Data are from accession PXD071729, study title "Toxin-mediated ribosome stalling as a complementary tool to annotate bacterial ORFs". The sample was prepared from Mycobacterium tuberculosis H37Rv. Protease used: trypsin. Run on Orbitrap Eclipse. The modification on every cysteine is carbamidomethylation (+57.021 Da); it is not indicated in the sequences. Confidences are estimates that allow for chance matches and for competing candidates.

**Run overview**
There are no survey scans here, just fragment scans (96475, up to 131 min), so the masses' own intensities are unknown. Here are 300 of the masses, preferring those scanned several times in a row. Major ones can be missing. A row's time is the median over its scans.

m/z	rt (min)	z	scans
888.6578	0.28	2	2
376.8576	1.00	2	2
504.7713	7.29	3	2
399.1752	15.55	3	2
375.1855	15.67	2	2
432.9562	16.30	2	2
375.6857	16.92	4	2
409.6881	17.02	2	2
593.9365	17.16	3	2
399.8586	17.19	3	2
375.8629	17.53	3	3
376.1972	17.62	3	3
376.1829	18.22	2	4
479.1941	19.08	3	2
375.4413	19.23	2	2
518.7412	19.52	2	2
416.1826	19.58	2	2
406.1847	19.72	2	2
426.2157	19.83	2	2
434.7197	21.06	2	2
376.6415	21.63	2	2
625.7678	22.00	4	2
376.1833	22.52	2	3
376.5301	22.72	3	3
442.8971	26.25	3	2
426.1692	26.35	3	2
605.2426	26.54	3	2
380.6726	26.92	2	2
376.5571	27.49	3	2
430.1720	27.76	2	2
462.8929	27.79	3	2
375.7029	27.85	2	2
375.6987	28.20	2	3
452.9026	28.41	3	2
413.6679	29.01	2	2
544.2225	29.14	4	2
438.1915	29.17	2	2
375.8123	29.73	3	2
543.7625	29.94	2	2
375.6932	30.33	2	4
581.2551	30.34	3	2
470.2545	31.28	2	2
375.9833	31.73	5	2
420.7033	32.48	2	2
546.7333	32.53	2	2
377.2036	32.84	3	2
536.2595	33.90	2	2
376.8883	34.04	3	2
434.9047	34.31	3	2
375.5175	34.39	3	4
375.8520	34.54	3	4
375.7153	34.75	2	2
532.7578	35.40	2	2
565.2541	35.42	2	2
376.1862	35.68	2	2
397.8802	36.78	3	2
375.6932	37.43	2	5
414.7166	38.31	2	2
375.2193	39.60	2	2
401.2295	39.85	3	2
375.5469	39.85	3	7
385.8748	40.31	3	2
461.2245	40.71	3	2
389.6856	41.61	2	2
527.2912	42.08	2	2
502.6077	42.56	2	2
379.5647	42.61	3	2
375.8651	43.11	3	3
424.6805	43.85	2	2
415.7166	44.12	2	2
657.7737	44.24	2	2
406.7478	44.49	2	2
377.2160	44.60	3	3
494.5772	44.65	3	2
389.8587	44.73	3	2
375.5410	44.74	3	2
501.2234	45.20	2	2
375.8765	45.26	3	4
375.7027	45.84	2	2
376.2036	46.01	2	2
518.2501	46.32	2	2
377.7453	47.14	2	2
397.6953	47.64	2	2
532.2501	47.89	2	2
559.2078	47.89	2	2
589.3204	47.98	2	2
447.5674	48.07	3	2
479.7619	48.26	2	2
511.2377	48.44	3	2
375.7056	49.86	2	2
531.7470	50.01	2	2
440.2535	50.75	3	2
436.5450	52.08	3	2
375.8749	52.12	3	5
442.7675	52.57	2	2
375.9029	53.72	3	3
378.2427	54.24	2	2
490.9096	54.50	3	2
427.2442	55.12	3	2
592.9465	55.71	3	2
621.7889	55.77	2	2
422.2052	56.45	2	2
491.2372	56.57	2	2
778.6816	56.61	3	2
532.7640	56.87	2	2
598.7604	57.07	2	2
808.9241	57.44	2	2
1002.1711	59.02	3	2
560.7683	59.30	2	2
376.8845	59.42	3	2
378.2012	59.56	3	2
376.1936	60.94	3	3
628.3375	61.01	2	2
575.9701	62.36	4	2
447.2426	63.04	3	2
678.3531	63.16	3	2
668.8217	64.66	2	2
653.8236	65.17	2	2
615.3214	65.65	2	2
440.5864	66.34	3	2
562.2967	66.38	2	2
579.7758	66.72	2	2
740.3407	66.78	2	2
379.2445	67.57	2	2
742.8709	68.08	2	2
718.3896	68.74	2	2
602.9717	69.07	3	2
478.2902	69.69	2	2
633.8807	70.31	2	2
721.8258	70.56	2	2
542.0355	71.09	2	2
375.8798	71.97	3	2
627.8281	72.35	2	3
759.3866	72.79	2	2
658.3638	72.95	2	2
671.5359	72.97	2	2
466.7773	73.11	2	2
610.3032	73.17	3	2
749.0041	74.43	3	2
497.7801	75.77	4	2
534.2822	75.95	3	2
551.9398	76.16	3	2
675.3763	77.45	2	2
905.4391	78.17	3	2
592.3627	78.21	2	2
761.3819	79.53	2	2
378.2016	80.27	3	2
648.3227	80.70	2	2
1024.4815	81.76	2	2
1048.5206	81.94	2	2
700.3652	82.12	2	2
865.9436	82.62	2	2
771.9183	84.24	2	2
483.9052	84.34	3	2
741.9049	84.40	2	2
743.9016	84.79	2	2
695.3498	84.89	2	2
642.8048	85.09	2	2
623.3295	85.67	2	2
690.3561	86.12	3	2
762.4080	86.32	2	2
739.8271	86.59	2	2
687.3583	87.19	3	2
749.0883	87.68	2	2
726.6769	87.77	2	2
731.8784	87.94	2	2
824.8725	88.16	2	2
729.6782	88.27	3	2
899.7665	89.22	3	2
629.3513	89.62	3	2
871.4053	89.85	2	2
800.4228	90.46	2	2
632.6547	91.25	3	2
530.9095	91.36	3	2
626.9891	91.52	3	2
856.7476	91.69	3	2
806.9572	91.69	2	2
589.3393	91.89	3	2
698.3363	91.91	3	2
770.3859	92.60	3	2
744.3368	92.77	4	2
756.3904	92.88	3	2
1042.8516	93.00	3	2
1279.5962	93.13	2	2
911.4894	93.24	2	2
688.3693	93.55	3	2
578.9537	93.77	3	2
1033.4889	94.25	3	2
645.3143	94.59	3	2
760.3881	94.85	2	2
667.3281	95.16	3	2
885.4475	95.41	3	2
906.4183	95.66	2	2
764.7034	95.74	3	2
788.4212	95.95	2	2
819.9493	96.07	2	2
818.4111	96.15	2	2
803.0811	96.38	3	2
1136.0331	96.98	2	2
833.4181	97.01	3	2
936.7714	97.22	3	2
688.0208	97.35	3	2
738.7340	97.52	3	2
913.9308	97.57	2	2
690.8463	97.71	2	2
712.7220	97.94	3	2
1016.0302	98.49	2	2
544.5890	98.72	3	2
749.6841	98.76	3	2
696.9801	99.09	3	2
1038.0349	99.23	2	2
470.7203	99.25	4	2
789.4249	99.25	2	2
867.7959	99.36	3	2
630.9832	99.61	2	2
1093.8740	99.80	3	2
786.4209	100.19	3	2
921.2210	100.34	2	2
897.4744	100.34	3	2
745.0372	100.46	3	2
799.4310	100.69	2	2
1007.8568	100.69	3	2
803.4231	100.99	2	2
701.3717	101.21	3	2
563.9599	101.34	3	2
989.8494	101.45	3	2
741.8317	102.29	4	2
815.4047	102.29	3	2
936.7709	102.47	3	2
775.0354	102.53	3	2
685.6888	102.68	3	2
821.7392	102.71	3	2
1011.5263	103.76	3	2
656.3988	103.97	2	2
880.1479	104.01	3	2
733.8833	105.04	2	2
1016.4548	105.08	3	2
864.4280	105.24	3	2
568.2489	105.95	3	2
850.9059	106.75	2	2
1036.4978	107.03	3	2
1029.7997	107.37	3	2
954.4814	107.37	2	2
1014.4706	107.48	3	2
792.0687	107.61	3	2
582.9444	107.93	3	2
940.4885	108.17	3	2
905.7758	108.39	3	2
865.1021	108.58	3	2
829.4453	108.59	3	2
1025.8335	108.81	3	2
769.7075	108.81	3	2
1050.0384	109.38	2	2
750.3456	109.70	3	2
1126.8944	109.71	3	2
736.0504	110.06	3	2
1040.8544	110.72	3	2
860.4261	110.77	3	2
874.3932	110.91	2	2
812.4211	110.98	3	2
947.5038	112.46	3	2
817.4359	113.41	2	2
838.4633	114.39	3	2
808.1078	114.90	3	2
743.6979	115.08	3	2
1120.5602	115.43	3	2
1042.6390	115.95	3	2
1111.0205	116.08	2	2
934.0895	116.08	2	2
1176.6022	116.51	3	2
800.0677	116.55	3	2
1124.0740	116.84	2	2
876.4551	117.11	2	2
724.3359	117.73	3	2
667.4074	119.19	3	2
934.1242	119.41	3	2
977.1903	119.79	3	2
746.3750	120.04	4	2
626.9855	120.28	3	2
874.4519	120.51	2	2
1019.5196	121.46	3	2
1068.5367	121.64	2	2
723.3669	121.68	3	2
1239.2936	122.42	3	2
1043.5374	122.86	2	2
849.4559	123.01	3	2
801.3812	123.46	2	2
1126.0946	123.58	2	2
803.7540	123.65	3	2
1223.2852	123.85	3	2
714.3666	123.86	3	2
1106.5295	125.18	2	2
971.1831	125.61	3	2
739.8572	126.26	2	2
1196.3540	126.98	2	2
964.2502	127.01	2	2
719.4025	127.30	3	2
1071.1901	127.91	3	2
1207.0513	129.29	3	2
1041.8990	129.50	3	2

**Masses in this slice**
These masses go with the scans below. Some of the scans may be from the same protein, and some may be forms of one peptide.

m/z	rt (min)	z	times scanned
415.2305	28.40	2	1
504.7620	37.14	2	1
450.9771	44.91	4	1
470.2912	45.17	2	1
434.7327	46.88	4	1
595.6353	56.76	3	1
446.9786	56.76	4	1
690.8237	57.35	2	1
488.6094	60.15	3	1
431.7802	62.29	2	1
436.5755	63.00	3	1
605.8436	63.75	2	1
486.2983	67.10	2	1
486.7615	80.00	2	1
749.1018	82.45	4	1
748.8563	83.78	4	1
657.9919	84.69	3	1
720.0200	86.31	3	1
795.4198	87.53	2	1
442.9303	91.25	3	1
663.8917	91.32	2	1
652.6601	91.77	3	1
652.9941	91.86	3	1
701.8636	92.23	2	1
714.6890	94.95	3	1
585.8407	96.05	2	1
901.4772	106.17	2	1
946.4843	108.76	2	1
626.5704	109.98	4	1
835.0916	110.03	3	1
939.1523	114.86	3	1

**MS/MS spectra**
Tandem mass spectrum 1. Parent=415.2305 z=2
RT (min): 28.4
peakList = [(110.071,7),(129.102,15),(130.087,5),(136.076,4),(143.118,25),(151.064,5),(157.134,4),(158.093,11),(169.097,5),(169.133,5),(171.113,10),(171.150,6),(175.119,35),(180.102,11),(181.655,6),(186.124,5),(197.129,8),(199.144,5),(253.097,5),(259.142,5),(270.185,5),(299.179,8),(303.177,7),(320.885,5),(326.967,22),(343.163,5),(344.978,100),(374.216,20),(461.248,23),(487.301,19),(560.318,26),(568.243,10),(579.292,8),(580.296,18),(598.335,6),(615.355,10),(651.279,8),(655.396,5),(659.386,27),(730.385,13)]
Candidate: VDQLAAGR (prob. 99%)
Marked peaks: {"158.093": "y_1-NH3", "175.119": "y_1", "303.177": "y_3", "343.163": "b_3", "374.216": "y_4", "487.301": "y_5", "598.335": "y_6-NH3", "615.355": "y_6", "730.385": "y_7"}

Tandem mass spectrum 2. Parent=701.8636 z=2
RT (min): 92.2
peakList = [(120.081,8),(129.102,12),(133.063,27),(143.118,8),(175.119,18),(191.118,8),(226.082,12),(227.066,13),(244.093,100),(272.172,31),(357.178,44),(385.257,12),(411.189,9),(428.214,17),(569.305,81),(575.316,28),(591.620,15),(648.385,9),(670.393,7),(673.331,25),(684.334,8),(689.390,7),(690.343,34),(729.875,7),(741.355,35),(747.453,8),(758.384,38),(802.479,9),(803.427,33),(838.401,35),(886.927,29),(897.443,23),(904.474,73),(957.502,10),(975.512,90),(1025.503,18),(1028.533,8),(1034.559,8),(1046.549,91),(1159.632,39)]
Candidate: DQLAATIDSLAER (prob. 99%)
Marked peaks: {"175.119": "y_1", "226.082": "b_2-H2O", "227.066": "b_2-NH3", "244.093": "b_2", "357.178": "b_3", "411.189": "b_4-NH3", "428.214": "b_4", "575.316": "y_5", "690.343": "y_6", "803.427": "y_7", "904.474": "y_8", "957.502": "y_9-H2O", "975.512": "y_9", "1028.533": "b_10", "1046.549": "y_10", "1159.632": "y_11"}
Probably co-isolated: AFCAGADLSALGAGVGDPAEPR/3 at m/z 701.34, with y_2 272.172, y_5 569.305, y_6 684.334, y_7 741.355, y_9 897.443, y_11 1025.503

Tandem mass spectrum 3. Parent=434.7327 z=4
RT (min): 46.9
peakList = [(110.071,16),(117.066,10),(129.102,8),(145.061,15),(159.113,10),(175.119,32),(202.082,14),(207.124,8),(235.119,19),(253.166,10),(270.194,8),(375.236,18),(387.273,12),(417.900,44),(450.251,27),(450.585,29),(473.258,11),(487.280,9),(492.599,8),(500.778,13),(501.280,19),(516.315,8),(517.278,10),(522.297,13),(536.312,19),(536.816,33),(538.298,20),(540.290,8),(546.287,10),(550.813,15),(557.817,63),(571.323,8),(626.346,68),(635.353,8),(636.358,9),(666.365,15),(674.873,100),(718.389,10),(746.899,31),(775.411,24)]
Candidate: VSGGSPHAIREEELVR (prob. 99%)
Marked peaks: {"110.071": "H immonium", "117.066": "int(SG-CO)", "145.061": "int(SG)", "159.113": "a_2", "175.119": "y_1", "202.082": "int(SGG)", "207.124": "int(PH-CO)", "235.119": "int(PH)", "270.194": "int(IR)", "387.273": "y_3", "417.900": "y_10+++", "450.251": "y_11+++", "450.585": "y_11+++ isotope", "516.315": "y_4", "517.278": "y_14+++", "522.297": "y_8++", "546.287": "b_11++", "557.817": "y_9++", "626.346": "y_10++", "666.365": "y_11-NH3++", "674.873": "y_11++", "718.389": "y_12++", "746.899": "y_13++", "775.411": "y_14++"}

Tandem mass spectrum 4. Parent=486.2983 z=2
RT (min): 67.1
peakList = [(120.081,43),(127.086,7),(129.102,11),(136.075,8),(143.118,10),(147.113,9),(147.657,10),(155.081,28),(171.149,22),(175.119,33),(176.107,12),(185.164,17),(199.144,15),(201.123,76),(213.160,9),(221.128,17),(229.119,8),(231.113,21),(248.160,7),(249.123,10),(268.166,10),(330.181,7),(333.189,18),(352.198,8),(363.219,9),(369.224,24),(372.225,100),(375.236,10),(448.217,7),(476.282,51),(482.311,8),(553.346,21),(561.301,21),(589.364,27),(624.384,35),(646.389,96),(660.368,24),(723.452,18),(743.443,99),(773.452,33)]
Candidate: VVIVLDTGR (prob. 99%)
Marked peaks: {"171.149": "a_2", "175.119": "y_1", "199.144": "b_2", "333.189": "y_3", "448.217": "y_4", "561.301": "y_5", "660.368": "y_6", "773.452": "y_7"}
Probably co-isolated: DIPGLTVTR/2 at m/z 486.28, with b_2 229.119, y_3 375.236, y_4 476.282, y_5 589.364, y_6 646.389, y_7 743.443

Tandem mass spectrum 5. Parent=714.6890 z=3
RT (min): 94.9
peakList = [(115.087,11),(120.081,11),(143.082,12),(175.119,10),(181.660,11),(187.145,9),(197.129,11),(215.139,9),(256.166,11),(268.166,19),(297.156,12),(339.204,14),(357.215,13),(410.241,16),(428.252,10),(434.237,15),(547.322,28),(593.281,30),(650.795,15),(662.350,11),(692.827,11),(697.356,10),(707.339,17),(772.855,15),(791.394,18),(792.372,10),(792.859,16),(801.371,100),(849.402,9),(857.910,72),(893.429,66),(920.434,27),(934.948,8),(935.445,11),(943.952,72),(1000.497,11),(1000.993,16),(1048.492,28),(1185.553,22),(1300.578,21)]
Candidate: AALTALGMLDHQEEDLTTGR (prob. 99%)
Marked peaks: {"115.087": "a_2", "143.082": "b_2", "175.119": "y_1", "187.145": "int(LT-CO)", "197.129": "int(LT-H2O)", "215.139": "int(LT)", "256.166": "b_3", "339.204": "b_4-H2O", "357.215": "b_4", "410.241": "b_5-H2O", "428.252": "b_5", "434.237": "y_4", "547.322": "y_5", "593.281": "y_10++", "650.795": "y_11++", "662.350": "y_6", "707.339": "y_12++", "772.855": "y_13++", "791.394": "y_7", "792.372": "y_14-H2O++", "792.859": "y_14-NH3++", "801.371": "y_14++", "849.402": "y_15-NH3++", "857.910": "y_15++", "893.429": "y_16++", "920.434": "y_8", "934.948": "y_17-H2O++", "935.445": "y_17-NH3++", "943.952": "y_17++", "1000.497": "y_18++", "1000.993": "y_18++ isotope", "1048.492": "y_9", "1185.553": "y_10", "1300.578": "y_11"}

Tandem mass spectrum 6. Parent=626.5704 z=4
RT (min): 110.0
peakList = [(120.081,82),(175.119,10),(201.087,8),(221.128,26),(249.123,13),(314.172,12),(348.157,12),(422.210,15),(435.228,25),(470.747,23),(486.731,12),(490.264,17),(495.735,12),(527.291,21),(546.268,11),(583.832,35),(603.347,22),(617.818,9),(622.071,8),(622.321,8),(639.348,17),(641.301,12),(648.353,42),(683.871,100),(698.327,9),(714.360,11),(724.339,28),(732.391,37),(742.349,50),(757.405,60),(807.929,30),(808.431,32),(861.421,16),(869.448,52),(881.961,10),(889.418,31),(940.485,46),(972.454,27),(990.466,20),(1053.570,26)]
Candidate: NDRPTGTFTFAELLAHELSVER (prob. 99%)
Marked peaks: {"120.081": "F immonium", "175.119": "y_1", "201.087": "int(AE)", "221.128": "int(TF-CO)", "249.123": "int(TF)", "314.172": "int(AEL)", "348.157": "int(FAE)", "435.228": "y_7++", "470.747": "y_8++", "486.731": "b_9-H2O++", "490.264": "y_4", "495.735": "b_9++", "527.291": "y_9++", "583.832": "y_10++", "603.347": "y_5", "622.071": "precursor-H2O++++", "622.321": "precursor-H2O++++ isotope", "639.348": "y_11-H2O++", "641.301": "b_6", "648.353": "y_11++", "683.871": "y_12++", "724.339": "b_7-H2O", "732.391": "y_6", "742.349": "b_7", "757.405": "y_13++", "807.929": "y_14++", "808.431": "y_14++ isotope", "861.421": "a_8", "869.448": "y_7", "889.418": "b_8", "940.485": "y_8", "972.454": "b_9-H2O", "990.466": "b_9", "1053.570": "y_9"}

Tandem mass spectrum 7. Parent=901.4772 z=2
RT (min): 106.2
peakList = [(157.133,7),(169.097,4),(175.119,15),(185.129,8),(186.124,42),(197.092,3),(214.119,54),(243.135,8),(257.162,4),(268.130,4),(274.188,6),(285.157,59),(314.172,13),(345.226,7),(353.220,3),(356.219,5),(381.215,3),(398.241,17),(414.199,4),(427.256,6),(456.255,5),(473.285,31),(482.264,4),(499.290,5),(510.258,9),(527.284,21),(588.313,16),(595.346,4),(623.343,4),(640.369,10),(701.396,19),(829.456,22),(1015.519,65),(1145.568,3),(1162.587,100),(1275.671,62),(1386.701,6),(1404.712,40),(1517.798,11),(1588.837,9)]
Candidate: NVALELFDAQLDQAVR (prob. 99%)
Marked peaks: {"157.133": "int(AL-CO)", "175.119": "y_1", "185.129": "int(AL)", "186.124": "a_2", "197.092": "b_2-NH3", "214.119": "b_2", "243.135": "int(LE)", "257.162": "a_3", "268.130": "b_3-NH3", "274.188": "y_2", "285.157": "b_3", "314.172": "int(ALE)", "345.226": "y_3", "356.219": "int(LEL)", "381.215": "b_4-NH3", "398.241": "b_4", "414.199": "int(DQAV)", "427.256": "int(ALEL)", "456.255": "y_4-NH3", "473.285": "y_4", "499.290": "a_5", "510.258": "b_5-NH3", "527.284": "b_5", "588.313": "y_5", "623.343": "b_6-NH3", "640.369": "b_6", "701.396": "y_6", "829.456": "y_7", "1015.519": "y_9", "1145.568": "y_10-NH3", "1162.587": "y_10", "1275.671": "y_11", "1386.701": "y_12-H2O", "1404.712": "y_12", "1517.798": "y_13", "1588.837": "y_14"}

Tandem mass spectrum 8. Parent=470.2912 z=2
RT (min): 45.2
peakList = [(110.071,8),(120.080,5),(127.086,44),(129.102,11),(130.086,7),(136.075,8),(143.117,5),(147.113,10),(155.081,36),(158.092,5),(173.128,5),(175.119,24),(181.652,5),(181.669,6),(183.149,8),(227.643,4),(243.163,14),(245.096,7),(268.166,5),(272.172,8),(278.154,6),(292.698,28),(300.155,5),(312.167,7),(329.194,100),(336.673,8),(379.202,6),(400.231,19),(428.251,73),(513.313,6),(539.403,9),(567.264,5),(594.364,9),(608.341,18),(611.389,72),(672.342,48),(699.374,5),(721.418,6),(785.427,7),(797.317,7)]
Candidate: none found

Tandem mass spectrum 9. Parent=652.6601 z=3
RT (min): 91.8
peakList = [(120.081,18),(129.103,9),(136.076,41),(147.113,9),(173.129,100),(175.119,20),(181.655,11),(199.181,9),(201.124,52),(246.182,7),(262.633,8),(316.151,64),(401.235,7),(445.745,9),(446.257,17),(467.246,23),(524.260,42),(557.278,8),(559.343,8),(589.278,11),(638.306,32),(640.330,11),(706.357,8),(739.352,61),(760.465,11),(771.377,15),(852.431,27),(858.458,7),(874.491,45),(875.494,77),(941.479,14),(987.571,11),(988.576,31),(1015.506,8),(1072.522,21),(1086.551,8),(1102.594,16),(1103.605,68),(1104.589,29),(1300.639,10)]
Candidate: MPTVQVDIGYITNPHDR (prob. 99%)
Marked peaks: {"136.076": "Y immonium", "175.119": "y_1", "262.633": "y_4++", "524.260": "y_4", "557.278": "b_5", "638.306": "y_5", "640.330": "int(PTVQVD)", "739.352": "y_6", "771.377": "b_7", "852.431": "y_7", "941.479": "b_9", "1015.506": "y_8", "1072.522": "y_9", "1300.639": "y_11"}

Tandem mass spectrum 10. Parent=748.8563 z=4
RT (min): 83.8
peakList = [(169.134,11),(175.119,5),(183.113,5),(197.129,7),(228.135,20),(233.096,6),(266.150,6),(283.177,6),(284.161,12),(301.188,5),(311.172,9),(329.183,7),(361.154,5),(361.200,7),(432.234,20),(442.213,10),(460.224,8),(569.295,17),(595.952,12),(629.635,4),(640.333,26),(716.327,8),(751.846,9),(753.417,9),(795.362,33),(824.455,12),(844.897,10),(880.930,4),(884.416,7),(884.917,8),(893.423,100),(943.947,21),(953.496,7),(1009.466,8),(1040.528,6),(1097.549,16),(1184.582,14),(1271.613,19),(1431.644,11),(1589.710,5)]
Candidate: CETQTSLAANGVASFHFGNSHGSVSTIGR (prob. 60%) or none of these (prob. 40%)
Marked peaks: {"175.119": "y_1", "880.930": "y_17++", "1097.549": "y_11-NH3"}
Probably co-isolated: AGVMTPVSACSSGSEAIAHAWR/3 at m/z 749.02, with b_3 228.135, y_2 361.200, y_3 432.234, b_5 460.224, y_4 569.295, y_5 640.333, y_6 753.417, y_7 824.455, y_8 953.496, y_9 1040.528, y_11 1184.582, y_12 1271.613, y_13 1431.644, y_15 1589.710

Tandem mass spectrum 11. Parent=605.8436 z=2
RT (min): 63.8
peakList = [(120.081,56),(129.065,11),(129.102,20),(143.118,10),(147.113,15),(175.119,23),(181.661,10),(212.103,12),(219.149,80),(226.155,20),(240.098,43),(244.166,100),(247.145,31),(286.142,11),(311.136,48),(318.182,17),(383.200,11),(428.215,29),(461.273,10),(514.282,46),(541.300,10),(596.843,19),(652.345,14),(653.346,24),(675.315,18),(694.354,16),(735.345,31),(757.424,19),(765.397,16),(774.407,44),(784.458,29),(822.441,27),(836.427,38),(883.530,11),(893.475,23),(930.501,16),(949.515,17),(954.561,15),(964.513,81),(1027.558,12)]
Candidate: QQAVDAVAAIPK (prob. 90%)
Marked peaks: {"129.102": "y_1-H2O", "147.113": "y_1", "226.155": "y_2-H2O", "240.098": "b_2-NH3", "244.166": "y_2", "286.142": "int(AVD)", "311.136": "b_3-NH3", "596.843": "precursor-H2O++", "694.354": "b_7-H2O", "765.397": "b_8-H2O", "784.458": "y_8", "836.427": "b_9-H2O", "883.530": "y_9", "949.515": "b_10-H2O", "954.561": "y_10"}

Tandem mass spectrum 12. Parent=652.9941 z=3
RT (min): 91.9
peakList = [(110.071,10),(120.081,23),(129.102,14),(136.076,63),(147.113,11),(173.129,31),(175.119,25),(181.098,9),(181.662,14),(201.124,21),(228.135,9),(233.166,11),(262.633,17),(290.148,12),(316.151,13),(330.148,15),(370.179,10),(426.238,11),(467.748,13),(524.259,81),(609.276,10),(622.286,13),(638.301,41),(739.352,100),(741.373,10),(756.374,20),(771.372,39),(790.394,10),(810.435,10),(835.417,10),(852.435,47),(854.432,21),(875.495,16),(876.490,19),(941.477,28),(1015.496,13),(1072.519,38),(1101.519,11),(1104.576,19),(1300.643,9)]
Candidate: MPTVQVDIGYITNPHDR via the M+1 peak (prob. 99%)
Marked peaks: {"110.071": "H immonium", "136.076": "Y immonium", "173.129": "int(TV-CO)", "175.119": "y_1", "201.124": "int(TV)", "228.135": "int(VQ)", "262.633": "y_4++", "290.148": "y_2", "330.148": "b_3", "370.179": "y_6++", "426.238": "int(PTVQ)", "524.259": "y_4", "638.301": "y_5", "739.352": "y_6", "771.372": "b_7", "852.435": "y_7", "941.477": "b_9", "1015.496": "y_8", "1072.519": "y_9"}

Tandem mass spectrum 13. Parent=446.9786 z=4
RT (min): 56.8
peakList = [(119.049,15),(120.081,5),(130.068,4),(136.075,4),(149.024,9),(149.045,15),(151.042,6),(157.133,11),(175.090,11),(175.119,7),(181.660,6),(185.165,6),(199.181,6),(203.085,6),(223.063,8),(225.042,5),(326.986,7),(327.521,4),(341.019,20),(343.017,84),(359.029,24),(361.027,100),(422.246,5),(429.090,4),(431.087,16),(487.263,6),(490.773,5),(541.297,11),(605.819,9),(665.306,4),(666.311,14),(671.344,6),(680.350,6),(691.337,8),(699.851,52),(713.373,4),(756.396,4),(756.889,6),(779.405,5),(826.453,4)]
Candidate: MAAIGMETHLSRPTNR (prob. 99%)
Marked peaks: {"175.090": "a_2", "175.119": "y_1", "203.085": "b_2", "327.521": "y_8+++", "422.246": "y_7++", "487.263": "y_4", "490.773": "y_8++", "541.297": "y_9++", "605.819": "y_10++", "671.344": "y_11++", "691.337": "y_12-NH3++", "699.851": "y_12++", "713.373": "y_6-NH3", "756.396": "y_13++", "826.453": "y_7-NH3"}

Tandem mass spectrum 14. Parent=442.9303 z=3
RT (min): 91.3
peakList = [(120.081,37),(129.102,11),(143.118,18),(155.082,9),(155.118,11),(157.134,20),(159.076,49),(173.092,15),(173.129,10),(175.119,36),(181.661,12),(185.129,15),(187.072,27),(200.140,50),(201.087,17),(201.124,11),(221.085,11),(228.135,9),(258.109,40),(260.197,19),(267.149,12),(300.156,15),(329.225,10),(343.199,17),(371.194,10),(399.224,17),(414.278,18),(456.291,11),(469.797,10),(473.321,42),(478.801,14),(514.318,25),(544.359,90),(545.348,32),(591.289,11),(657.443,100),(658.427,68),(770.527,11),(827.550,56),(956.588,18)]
Candidate: DAIAEGILAAVKR (prob. 99%)
Marked peaks: {"157.134": "int(AI-CO)", "159.076": "a_2", "173.092": "int(AE-CO)", "175.119": "y_1", "185.129": "int(AI)", "187.072": "b_2", "201.087": "int(AE)", "258.109": "int(AEG)", "300.156": "b_3", "329.225": "y_6++", "343.199": "a_4", "371.194": "b_4", "414.278": "y_8++", "456.291": "y_4-NH3", "469.797": "y_9-H2O++", "473.321": "y_4", "478.801": "y_9++", "514.318": "y_10++", "544.359": "y_5", "657.443": "y_6", "770.527": "y_7", "827.550": "y_8", "956.588": "y_9"}

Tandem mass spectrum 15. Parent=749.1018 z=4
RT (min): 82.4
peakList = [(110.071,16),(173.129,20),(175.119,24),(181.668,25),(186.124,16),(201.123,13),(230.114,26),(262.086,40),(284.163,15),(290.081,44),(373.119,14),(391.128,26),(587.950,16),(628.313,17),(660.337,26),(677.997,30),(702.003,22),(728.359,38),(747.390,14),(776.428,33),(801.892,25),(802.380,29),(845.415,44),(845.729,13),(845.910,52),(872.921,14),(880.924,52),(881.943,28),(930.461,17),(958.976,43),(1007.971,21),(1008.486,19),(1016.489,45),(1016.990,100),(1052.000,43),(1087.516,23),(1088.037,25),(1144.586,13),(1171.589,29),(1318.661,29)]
Candidate: CETQTSLAAN[Deamidated]GVASFHFGNSHGSVSTIGR (prob. 98%)
Marked peaks: {"110.071": "H immonium", "173.129": "int(SL-CO)", "175.119": "y_1", "201.123": "int(SL)", "230.114": "int(TQ)", "262.086": "a_2", "290.081": "b_2", "373.119": "b_3-H2O", "391.128": "b_3", "677.997": "y_20+++", "728.359": "y_14++", "776.428": "y_8", "801.892": "y_15++", "845.415": "y_16++", "845.910": "y_16++ isotope", "880.924": "y_17++", "930.461": "y_18++", "958.976": "y_19++", "1007.971": "y_20-NH3++", "1016.489": "y_20++", "1016.990": "y_20++ isotope", "1052.000": "y_21++", "1087.516": "y_22++", "1171.589": "y_12", "1318.661": "y_13"}

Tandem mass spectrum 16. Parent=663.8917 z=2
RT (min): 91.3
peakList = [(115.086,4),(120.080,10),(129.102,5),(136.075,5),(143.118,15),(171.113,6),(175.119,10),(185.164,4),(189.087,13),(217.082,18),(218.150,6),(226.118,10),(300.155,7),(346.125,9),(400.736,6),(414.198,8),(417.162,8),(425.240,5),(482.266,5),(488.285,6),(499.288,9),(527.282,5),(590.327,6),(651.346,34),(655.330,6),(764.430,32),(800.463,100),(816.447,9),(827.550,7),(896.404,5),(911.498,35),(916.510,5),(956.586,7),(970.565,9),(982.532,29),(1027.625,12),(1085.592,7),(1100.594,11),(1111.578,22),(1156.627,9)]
The same neutral mass as scan 14, in a different charge state and at about the same time. Shared peaks include that scan's b_3, y_1, y_8 and y_9.
Candidate: DAIAEGILAAVKR (prob. 90%)
Marked peaks: {"175.119": "y_1", "300.155": "b_3", "827.550": "y_8", "956.586": "y_9", "1027.625": "y_10"}
Probably co-isolated: SEEAFIYEAIR/2 at m/z 664.33, with b_2 217.082, b_3 346.125, b_4 417.162, y_4 488.285, y_5 651.346, y_6 764.430, y_7 911.498, y_8 982.532, y_9 1111.578

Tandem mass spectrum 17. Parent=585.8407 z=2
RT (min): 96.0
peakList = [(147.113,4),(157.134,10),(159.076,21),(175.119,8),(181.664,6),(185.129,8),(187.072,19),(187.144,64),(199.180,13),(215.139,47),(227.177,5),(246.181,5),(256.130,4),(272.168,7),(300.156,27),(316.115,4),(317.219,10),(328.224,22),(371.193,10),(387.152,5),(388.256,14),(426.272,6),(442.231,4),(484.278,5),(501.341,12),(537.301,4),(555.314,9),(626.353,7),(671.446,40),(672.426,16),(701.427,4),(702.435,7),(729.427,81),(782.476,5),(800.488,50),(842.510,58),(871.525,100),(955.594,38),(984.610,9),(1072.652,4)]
Compared with scan 16, this peptide measures about 156.10 Da lighter. The peaks in common include scan 16's b_3. Moved by the same mass: scan 16's y_8 to 671.446 (y_7 here), y_9 to 800.488 (y_8 here), y_10 to 871.525 (y_9 here).
Candidate: DAIAEGILAAVK (prob. 99%)
Marked peaks: {"147.113": "y_1", "157.134": "int(AI-CO)", "159.076": "a_2", "185.129": "int(AI)", "187.072": "b_2", "199.180": "int(IL-CO)", "227.177": "int(IL)", "246.181": "y_2", "300.156": "b_3", "317.219": "y_3", "371.193": "b_4", "388.256": "y_4", "501.341": "y_5", "671.446": "y_7", "782.476": "y_8-H2O", "800.488": "y_8", "871.525": "y_9", "984.610": "y_10"}
Probably co-isolated: TLLLGSPSLLR/2 at m/z 585.37, with y_1 175.119, b_2 215.139, b_3 328.224, y_7 729.427, y_8 842.510, y_9 955.594

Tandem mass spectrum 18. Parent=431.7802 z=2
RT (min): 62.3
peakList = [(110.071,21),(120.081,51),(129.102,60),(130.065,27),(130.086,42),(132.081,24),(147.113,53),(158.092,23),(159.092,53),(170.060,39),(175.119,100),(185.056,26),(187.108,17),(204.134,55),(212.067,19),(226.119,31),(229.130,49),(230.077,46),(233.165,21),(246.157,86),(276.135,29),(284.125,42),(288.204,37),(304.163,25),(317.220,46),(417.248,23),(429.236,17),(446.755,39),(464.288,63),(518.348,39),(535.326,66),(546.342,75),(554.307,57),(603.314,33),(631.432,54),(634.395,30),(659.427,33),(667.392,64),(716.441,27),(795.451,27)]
Candidate: RLYLLGK (prob. 98%)
Marked peaks: {"129.102": "y_1-H2O", "130.086": "y_1-NH3", "147.113": "y_1", "187.108": "y_2-NH3", "204.134": "y_2", "317.220": "y_3", "518.348": "a_4", "546.342": "b_4", "631.432": "a_5", "659.427": "b_5", "716.441": "b_6"}
Probably co-isolated: WTDPQLHELR/3 at m/z 432.22, with y_1 175.119, y_2 288.204, y_3 417.248, y_4 554.307, y_5 667.392, y_6 795.451

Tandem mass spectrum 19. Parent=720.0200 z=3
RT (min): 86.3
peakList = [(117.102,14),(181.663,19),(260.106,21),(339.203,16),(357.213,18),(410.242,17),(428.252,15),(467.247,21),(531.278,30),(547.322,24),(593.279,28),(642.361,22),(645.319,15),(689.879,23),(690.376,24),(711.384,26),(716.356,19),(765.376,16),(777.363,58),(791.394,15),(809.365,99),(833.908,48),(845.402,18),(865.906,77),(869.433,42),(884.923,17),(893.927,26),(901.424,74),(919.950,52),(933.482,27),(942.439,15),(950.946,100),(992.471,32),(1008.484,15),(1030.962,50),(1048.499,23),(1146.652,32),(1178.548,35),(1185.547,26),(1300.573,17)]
Compared with scan 5, the neutral mass is about 15.99 Da heavier. Recurring here: that scan's b_4, b_5, y_5, y_7, y_9, y_10, y_10++ and y_11. Shifted by that mass, divided by the ion's charge: that scan's y_14++ to 809.365, y_15++ to 865.906, y_16++ to 901.424, y_18++ to 1008.484.
Candidate: AALTALGM[Oxidation]LDHQEEDLTTGR (prob. 99%)
Marked peaks: {"339.203": "b_4-H2O", "357.213": "b_4", "410.242": "b_5-H2O", "428.252": "b_5", "547.322": "y_5", "593.279": "y_10++", "645.319": "y_6-NH3", "777.363": "y_14-CH4SO++", "791.394": "y_7", "809.365": "y_14++", "833.908": "y_15-CH4SO++", "865.906": "y_15++", "901.424": "y_16++", "992.471": "b_19++", "1008.484": "y_18++", "1048.499": "y_9", "1185.547": "y_10", "1300.573": "y_11"}
Probably co-isolated: VCNEQLTHWFEANPTDAK/3 at m/z 720.67, with b_2 260.106, y_5 531.278, y_7 716.356, y_8 845.402, y_10 1178.548

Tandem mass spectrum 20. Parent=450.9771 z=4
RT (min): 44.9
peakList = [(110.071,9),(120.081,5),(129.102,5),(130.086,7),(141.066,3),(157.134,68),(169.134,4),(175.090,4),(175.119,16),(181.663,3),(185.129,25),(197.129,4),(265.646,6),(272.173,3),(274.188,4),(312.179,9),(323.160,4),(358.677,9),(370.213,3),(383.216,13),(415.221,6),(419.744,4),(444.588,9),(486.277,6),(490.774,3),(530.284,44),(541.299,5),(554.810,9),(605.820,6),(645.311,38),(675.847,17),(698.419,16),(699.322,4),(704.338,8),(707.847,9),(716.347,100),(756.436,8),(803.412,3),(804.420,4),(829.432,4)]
Relative to scan 13, this peptide measures about 15.99 Da heavier. Recurring here: that scan's y_1, y_8++, y_9++ and y_10++. Shifted by that mass, divided by the ion's charge: scan 13's y_12++ to 707.847.
Candidate: MAAIGM[Oxidation]ETHLSRPTNR (prob. 85%) or none of these (prob. 15%)
Marked peaks: {"110.071": "H immonium", "175.090": "a_2", "175.119": "y_1", "490.774": "y_8++", "541.299": "y_9++", "605.820": "y_10++", "675.847": "y_12-CH4SO++", "707.847": "y_12++"}
Probably co-isolated: ALADFAHR/2 at m/z 450.74, with b_2 185.129, y_2 312.179, y_3 383.216, y_4 530.284, y_5 645.311, y_6 716.347, y_7 829.432

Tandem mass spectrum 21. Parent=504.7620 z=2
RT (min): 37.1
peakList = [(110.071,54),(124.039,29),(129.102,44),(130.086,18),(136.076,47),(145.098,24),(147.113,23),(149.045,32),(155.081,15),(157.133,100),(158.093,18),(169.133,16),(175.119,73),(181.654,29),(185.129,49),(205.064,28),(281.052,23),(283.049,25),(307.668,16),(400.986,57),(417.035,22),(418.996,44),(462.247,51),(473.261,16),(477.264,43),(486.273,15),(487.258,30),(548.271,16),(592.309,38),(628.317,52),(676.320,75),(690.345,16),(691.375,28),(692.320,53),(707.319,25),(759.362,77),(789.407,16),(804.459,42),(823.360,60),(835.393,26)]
Candidate: GM[Oxidation]LVSTQTR (prob. 99%)
Marked peaks: {"158.093": "y_1-NH3", "175.119": "y_1", "205.064": "b_2", "487.258": "y_4-H2O", "592.309": "y_5", "691.375": "y_6", "804.459": "y_7"}

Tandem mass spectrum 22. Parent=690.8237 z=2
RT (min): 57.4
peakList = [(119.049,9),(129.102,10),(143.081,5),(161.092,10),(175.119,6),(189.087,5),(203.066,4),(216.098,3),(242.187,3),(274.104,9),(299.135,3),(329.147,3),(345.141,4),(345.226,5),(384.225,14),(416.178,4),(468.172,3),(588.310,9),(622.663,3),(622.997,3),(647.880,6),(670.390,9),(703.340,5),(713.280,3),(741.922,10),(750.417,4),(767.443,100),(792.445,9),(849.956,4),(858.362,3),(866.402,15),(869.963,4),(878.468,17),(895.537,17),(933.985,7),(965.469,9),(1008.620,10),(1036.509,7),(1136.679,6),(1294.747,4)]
Candidate: SDAAAVYDAAAAER (prob. 99%)
Marked peaks: {"175.119": "y_1", "203.066": "b_2", "274.104": "b_3", "345.141": "b_4", "416.178": "b_5", "588.310": "y_6", "703.340": "y_7", "866.402": "y_8", "965.469": "y_9", "1036.509": "y_10"}
Probably co-isolated: TSQGDTTSGTQLKPPVEAVR/3 at m/z 691.36, with b_2 189.087, y_3 345.226, y_6 670.390, y_7 767.443, y_8 895.537, y_9 1008.620, y_10 1136.679, y_12 1294.747

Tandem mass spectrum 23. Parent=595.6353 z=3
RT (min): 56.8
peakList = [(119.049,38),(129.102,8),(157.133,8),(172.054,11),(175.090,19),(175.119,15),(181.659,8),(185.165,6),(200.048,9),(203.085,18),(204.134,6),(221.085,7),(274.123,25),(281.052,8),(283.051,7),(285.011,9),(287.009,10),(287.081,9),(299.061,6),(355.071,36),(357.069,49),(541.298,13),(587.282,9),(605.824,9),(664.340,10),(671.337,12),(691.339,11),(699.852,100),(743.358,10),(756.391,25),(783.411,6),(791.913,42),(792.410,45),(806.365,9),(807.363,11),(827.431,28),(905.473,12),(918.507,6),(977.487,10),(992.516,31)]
The same neutral mass as scan 13, in a different charge state and at about the same time. The peaks in common include that scan's b_2, y_1, y_9++, y_10++, y_11++, y_12++ and y_13++.
Candidate: MAAIGMETHLSRPTNR (prob. 99%)
Marked peaks: {"175.090": "a_2", "175.119": "y_1", "203.085": "b_2", "274.123": "b_3", "541.298": "y_9++", "605.824": "y_10++", "671.337": "y_11++", "691.339": "y_12-NH3++", "699.852": "y_12++", "756.391": "y_13++", "791.913": "y_14++", "792.410": "y_14++ isotope", "827.431": "y_15++"}

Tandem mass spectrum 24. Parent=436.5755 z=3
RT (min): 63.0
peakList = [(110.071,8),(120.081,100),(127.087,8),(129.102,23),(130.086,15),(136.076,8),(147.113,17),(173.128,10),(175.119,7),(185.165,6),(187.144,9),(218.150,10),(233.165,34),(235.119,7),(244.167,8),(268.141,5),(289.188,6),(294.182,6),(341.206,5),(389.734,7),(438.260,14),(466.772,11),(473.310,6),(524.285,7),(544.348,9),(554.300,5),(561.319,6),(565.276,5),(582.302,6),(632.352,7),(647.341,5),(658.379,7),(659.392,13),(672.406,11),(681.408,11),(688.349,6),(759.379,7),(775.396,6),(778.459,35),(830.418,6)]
Candidate: FLDGPPHALAAAK (prob. 99%)
Marked peaks: {"110.071": "H immonium", "120.081": "F immonium", "129.102": "y_1-H2O", "130.086": "y_1-NH3", "147.113": "y_1", "218.150": "y_2", "233.165": "a_2", "235.119": "int(PH)", "289.188": "y_3", "341.206": "y_7++", "389.734": "y_8++", "438.260": "y_9++", "466.772": "y_10++", "473.310": "y_5", "524.285": "y_11++", "544.348": "y_6", "561.319": "int(PHALAA)", "681.408": "y_7", "778.459": "y_8"}

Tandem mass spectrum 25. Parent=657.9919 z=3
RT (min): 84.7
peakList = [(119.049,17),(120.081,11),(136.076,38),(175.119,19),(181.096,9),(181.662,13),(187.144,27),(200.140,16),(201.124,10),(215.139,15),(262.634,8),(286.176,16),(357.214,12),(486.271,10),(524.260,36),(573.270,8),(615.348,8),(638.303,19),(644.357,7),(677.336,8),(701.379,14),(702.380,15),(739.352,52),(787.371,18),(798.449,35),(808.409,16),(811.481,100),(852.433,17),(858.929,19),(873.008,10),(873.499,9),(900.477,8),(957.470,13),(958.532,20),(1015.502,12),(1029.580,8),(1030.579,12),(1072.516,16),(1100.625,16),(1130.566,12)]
Relative to scan 9, this peptide measures about 16.00 Da heavier. Recurring here: scan 9's y_1, y_4, y_4++, y_5, y_6, y_7, y_8 and y_9. Moved by the same mass: scan 9's b_5 to 573.270, b_7 to 787.371, b_9 to 957.470.
Candidate: M[Oxidation]PTVQVDIGYITNPHDR (prob. 99%)
Marked peaks: {"136.076": "Y immonium", "175.119": "y_1", "181.096": "b_2-CH4SO", "262.634": "y_4++", "524.260": "y_4", "573.270": "b_5", "638.303": "y_5", "739.352": "y_6", "787.371": "b_7", "852.433": "y_7", "957.470": "b_9", "1015.502": "y_8", "1072.516": "y_9"}
Probably co-isolated: TLAAFPVAAAQVR/2 at m/z 657.88, with b_2 215.139, b_3 286.176, b_4 357.214, y_8 811.481, y_11 1100.625

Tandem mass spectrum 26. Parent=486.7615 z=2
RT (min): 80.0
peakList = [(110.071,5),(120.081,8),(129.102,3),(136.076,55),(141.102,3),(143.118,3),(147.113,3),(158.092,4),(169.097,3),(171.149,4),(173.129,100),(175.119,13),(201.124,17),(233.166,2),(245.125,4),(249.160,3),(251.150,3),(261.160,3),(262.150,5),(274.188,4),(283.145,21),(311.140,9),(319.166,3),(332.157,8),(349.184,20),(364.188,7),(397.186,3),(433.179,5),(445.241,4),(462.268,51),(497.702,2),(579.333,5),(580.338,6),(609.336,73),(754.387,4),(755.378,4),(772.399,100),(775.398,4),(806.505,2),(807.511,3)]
Candidate: SLYFLSSR (prob. 99%)
Marked peaks: {"120.081": "F immonium", "136.076": "Y immonium", "158.092": "y_1-NH3", "173.129": "a_2", "175.119": "y_1", "201.124": "b_2", "233.166": "int(FL-CO)", "245.125": "y_2-NH3", "261.160": "int(FL)", "262.150": "y_2", "283.145": "int(YF-CO)", "311.140": "int(YF)", "332.157": "y_3-NH3", "349.184": "y_3", "364.188": "b_3", "445.241": "y_4-NH3", "462.268": "y_4", "609.336": "y_5", "754.387": "y_6-H2O", "755.378": "y_6-NH3", "772.399": "y_6"}

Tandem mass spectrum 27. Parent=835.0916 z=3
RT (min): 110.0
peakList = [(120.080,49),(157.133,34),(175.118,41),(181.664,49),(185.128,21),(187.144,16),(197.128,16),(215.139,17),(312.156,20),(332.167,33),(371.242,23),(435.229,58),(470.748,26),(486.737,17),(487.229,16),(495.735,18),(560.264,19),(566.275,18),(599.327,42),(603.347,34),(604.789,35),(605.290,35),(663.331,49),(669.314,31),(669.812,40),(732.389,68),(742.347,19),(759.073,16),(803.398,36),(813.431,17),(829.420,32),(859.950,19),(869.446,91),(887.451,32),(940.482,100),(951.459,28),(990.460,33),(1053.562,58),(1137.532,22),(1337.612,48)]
The same neutral mass as scan 6, in a different charge state and at about the same time. The peaks in common include scan 6's y_1, y_5, y_6, y_7, y_7++, y_8, y_8++ and y_9.
Candidate: NDRPTGTFTFAELLAHELSVER (prob. 99%)
Marked peaks: {"120.080": "F immonium", "157.133": "int(LA-CO)", "175.118": "y_1", "185.128": "int(LA)", "435.229": "y_7++", "470.748": "y_8++", "495.735": "b_9++", "560.264": "b_10-H2O++", "603.347": "y_5", "604.789": "b_11++", "605.290": "int(PTGTFT)", "669.314": "b_12++", "669.812": "b_12++ isotope", "732.389": "y_6", "742.347": "b_7", "829.420": "precursor-NH3+++", "869.446": "y_7", "940.482": "y_8", "990.460": "b_9", "1053.562": "y_9", "1137.532": "b_10", "1337.612": "b_12"}

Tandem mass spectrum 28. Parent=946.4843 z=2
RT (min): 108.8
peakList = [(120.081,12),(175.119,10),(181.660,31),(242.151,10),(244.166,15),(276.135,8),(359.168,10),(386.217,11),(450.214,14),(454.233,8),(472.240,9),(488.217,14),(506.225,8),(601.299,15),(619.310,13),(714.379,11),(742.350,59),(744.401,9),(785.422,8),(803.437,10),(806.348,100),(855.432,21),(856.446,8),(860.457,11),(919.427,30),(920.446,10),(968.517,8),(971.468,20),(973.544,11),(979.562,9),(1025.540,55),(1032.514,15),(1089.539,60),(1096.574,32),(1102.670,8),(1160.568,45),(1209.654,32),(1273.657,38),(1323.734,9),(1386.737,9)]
Candidate: FGATEILAGLIPSGDGM[Oxidation]AR (prob. 99%)
Marked peaks: {"120.081": "F immonium", "175.119": "y_1", "242.151": "int(LAG)", "276.135": "b_3", "359.168": "b_4-H2O", "386.217": "y_4-CH4SO", "450.214": "y_4", "488.217": "b_5-H2O", "506.225": "b_5", "601.299": "b_6-H2O", "619.310": "b_6", "714.379": "b_7-H2O", "742.350": "y_8-CH4SO", "785.422": "b_8-H2O", "803.437": "b_8", "806.348": "y_8", "855.432": "y_9-CH4SO", "860.457": "b_9", "919.427": "y_9", "968.517": "y_10-CH4SO", "973.544": "b_10", "1025.540": "y_11-CH4SO", "1032.514": "y_10", "1089.539": "y_11", "1096.574": "y_12-CH4SO", "1160.568": "y_12", "1209.654": "y_13-CH4SO", "1273.657": "y_13", "1386.737": "y_14"}

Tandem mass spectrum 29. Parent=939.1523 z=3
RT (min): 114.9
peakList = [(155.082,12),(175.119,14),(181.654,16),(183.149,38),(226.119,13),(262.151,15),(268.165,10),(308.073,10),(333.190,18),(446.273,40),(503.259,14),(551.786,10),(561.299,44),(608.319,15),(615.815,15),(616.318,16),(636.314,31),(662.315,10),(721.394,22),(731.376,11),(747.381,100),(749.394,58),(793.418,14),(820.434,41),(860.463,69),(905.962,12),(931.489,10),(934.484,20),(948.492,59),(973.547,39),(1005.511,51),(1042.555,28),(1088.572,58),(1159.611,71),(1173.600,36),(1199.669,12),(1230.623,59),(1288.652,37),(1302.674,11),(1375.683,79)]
Candidate: GGVDHGLIAQGPAGPISEADLLWDLASR (prob. 99%)
Marked peaks: {"155.082": "int(GP)", "175.119": "y_1", "226.119": "int(GPA)", "262.151": "y_2", "268.165": "int(GPI)", "333.190": "y_3", "446.273": "y_4", "503.259": "b_11++", "551.786": "b_12++", "561.299": "y_5", "608.319": "a_7", "615.815": "b_14++", "616.318": "b_14++ isotope", "636.314": "b_7", "747.381": "y_6", "749.394": "b_8", "793.418": "y_14++", "820.434": "b_9", "860.463": "y_7", "905.962": "y_17++", "934.484": "y_18++", "948.492": "b_10", "973.547": "y_8", "1005.511": "b_11", "1088.572": "y_9", "1159.611": "y_10", "1173.600": "b_13", "1230.623": "b_14", "1288.652": "y_11", "1375.683": "y_12"}

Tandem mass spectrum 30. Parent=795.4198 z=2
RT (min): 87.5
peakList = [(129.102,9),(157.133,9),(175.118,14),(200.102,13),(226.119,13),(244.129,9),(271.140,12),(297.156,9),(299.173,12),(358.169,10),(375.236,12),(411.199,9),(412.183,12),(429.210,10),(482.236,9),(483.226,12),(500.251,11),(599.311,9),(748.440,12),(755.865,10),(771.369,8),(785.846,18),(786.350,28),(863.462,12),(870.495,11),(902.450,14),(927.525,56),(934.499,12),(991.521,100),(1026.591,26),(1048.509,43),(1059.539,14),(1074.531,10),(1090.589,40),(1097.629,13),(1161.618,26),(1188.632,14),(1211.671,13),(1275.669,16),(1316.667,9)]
Candidate: AATANAVGADLM[Oxidation]ISLR (prob. 99%)
Marked peaks: {"175.118": "y_1", "226.119": "b_3-H2O", "244.129": "b_3", "297.156": "b_4-H2O", "299.173": "int(AVGA)", "358.169": "int(ATAN)", "375.236": "y_3", "411.199": "b_5-H2O", "412.183": "b_5-NH3", "429.210": "b_5", "482.236": "b_6-H2O", "599.311": "b_7", "748.440": "y_6", "863.462": "y_7", "927.525": "y_9-CH4SO", "934.499": "y_8", "991.521": "y_9", "1026.591": "y_10-CH4SO", "1090.589": "y_10", "1097.629": "y_11-CH4SO", "1161.618": "y_11", "1211.671": "y_12-CH4SO", "1275.669": "y_12"}

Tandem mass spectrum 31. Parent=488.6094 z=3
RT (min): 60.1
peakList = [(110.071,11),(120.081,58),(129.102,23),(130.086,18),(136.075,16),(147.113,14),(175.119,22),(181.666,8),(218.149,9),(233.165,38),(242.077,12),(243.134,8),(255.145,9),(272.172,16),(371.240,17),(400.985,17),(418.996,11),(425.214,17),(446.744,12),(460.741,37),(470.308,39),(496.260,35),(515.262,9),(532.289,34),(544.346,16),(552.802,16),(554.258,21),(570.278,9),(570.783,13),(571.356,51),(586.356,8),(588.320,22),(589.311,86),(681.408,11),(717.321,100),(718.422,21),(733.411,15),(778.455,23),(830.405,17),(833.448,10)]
Relative to scan 24, this peptide measures about 156.10 Da heavier. The peaks in common include scan 24's y_1, y_2, y_6, y_7 and y_8.
Candidate: RFLDGPPHALAAAK (prob. 99%)
Marked peaks: {"110.071": "H immonium", "120.081": "F immonium", "129.102": "y_1-H2O", "130.086": "y_1-NH3", "147.113": "y_1", "218.149": "y_2", "460.741": "b_8++", "496.260": "b_9++", "515.262": "b_4-NH3", "532.289": "b_4", "544.346": "y_6", "552.802": "b_10++", "588.320": "b_11++", "589.311": "b_5", "681.408": "y_7", "778.455": "y_8"}

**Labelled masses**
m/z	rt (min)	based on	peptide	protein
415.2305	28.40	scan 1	VDQLAAGR	Possible conserved membrane protein (O69661)
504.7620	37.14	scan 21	GM[Oxidation]LVSTQTR	cwlM
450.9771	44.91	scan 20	MAAIGM[Oxidation]ETHLSRPTNR	cwlM
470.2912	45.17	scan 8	not assigned	-
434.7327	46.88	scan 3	VSGGSPHAIREEELVR	cwlM
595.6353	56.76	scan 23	MAAIGMETHLSRPTNR	cwlM
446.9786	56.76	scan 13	MAAIGMETHLSRPTNR	cwlM
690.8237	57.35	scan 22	SDAAAVYDAAAAER	Possible conserved membrane protein (O69661)
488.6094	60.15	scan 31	RFLDGPPHALAAAK	echA17
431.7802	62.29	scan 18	RLYLLGK	cwlM
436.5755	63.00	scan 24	FLDGPPHALAAAK	echA17
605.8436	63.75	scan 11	QQAVDAVAAIPK	echA17
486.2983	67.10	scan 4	VVIVLDTGR	Possible conserved membrane protein (O69661)
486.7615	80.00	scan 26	SLYFLSSR	cwlM
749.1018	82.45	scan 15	CETQTSLAAN[Deamidated]GVASFHFGNSHGSVSTIGR	cwlM
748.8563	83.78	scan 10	CETQTSLAANGVASFHFGNSHGSVSTIGR (uncertain)	cwlM, if the peptide is right
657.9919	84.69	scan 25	M[Oxidation]PTVQVDIGYITNPHDR	cwlM
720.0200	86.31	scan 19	AALTALGM[Oxidation]LDHQEEDLTTGR	cwlM
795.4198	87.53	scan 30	AATANAVGADLM[Oxidation]ISLR	cwlM
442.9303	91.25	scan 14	DAIAEGILAAVKR	cwlM
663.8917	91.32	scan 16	DAIAEGILAAVKR	cwlM
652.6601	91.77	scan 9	MPTVQVDIGYITNPHDR	cwlM
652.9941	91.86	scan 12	MPTVQVDIGYITNPHDR via the M+1 peak	cwlM
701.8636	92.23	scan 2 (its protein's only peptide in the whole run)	DQLAATIDSLAER	Possible conserved membrane protein (I6XEI0) (rests on one peptide)
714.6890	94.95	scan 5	AALTALGMLDHQEEDLTTGR	cwlM
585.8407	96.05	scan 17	DAIAEGILAAVK	cwlM
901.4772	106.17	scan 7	NVALELFDAQLDQAVR	cwlM
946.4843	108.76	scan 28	FGATEILAGLIPSGDGM[Oxidation]AR	echA17
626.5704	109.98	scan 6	NDRPTGTFTFAELLAHELSVER	cwlM
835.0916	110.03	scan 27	NDRPTGTFTFAELLAHELSVER	cwlM
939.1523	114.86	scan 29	GGVDHGLIAQGPAGPISEADLLWDLASR	cwlM

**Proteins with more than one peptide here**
- Scans 1, 4 and 22: 3 peptides of Possible conserved membrane protein (Rv3693, O69661). These scans cover residues 229-237 and 375-396 of its 440 residues.
- Scans 3, 5, 6, 7, 9, 12, 13, 14, 15, 16, 17, 18, 19, 20, 21, 23, 25, 26, 27, 29 and 30: 14 peptides of N-acetylmuramoyl-L-alanine amidase CwlM (cwlM, L7N653). These scans cover residues 26-61, 159-182, 200-227, 232-247, 255-299 and 333-399 of its 406 residues. Scan 10 may belong here too.
- Scans 11, 24, 28 and 31: 4 peptides of Probable enoyl-CoA hydratase EchA17 (echA17, P9WNN3). These scans cover residues 96-107, 139-157 and 207-220 of its 261 residues.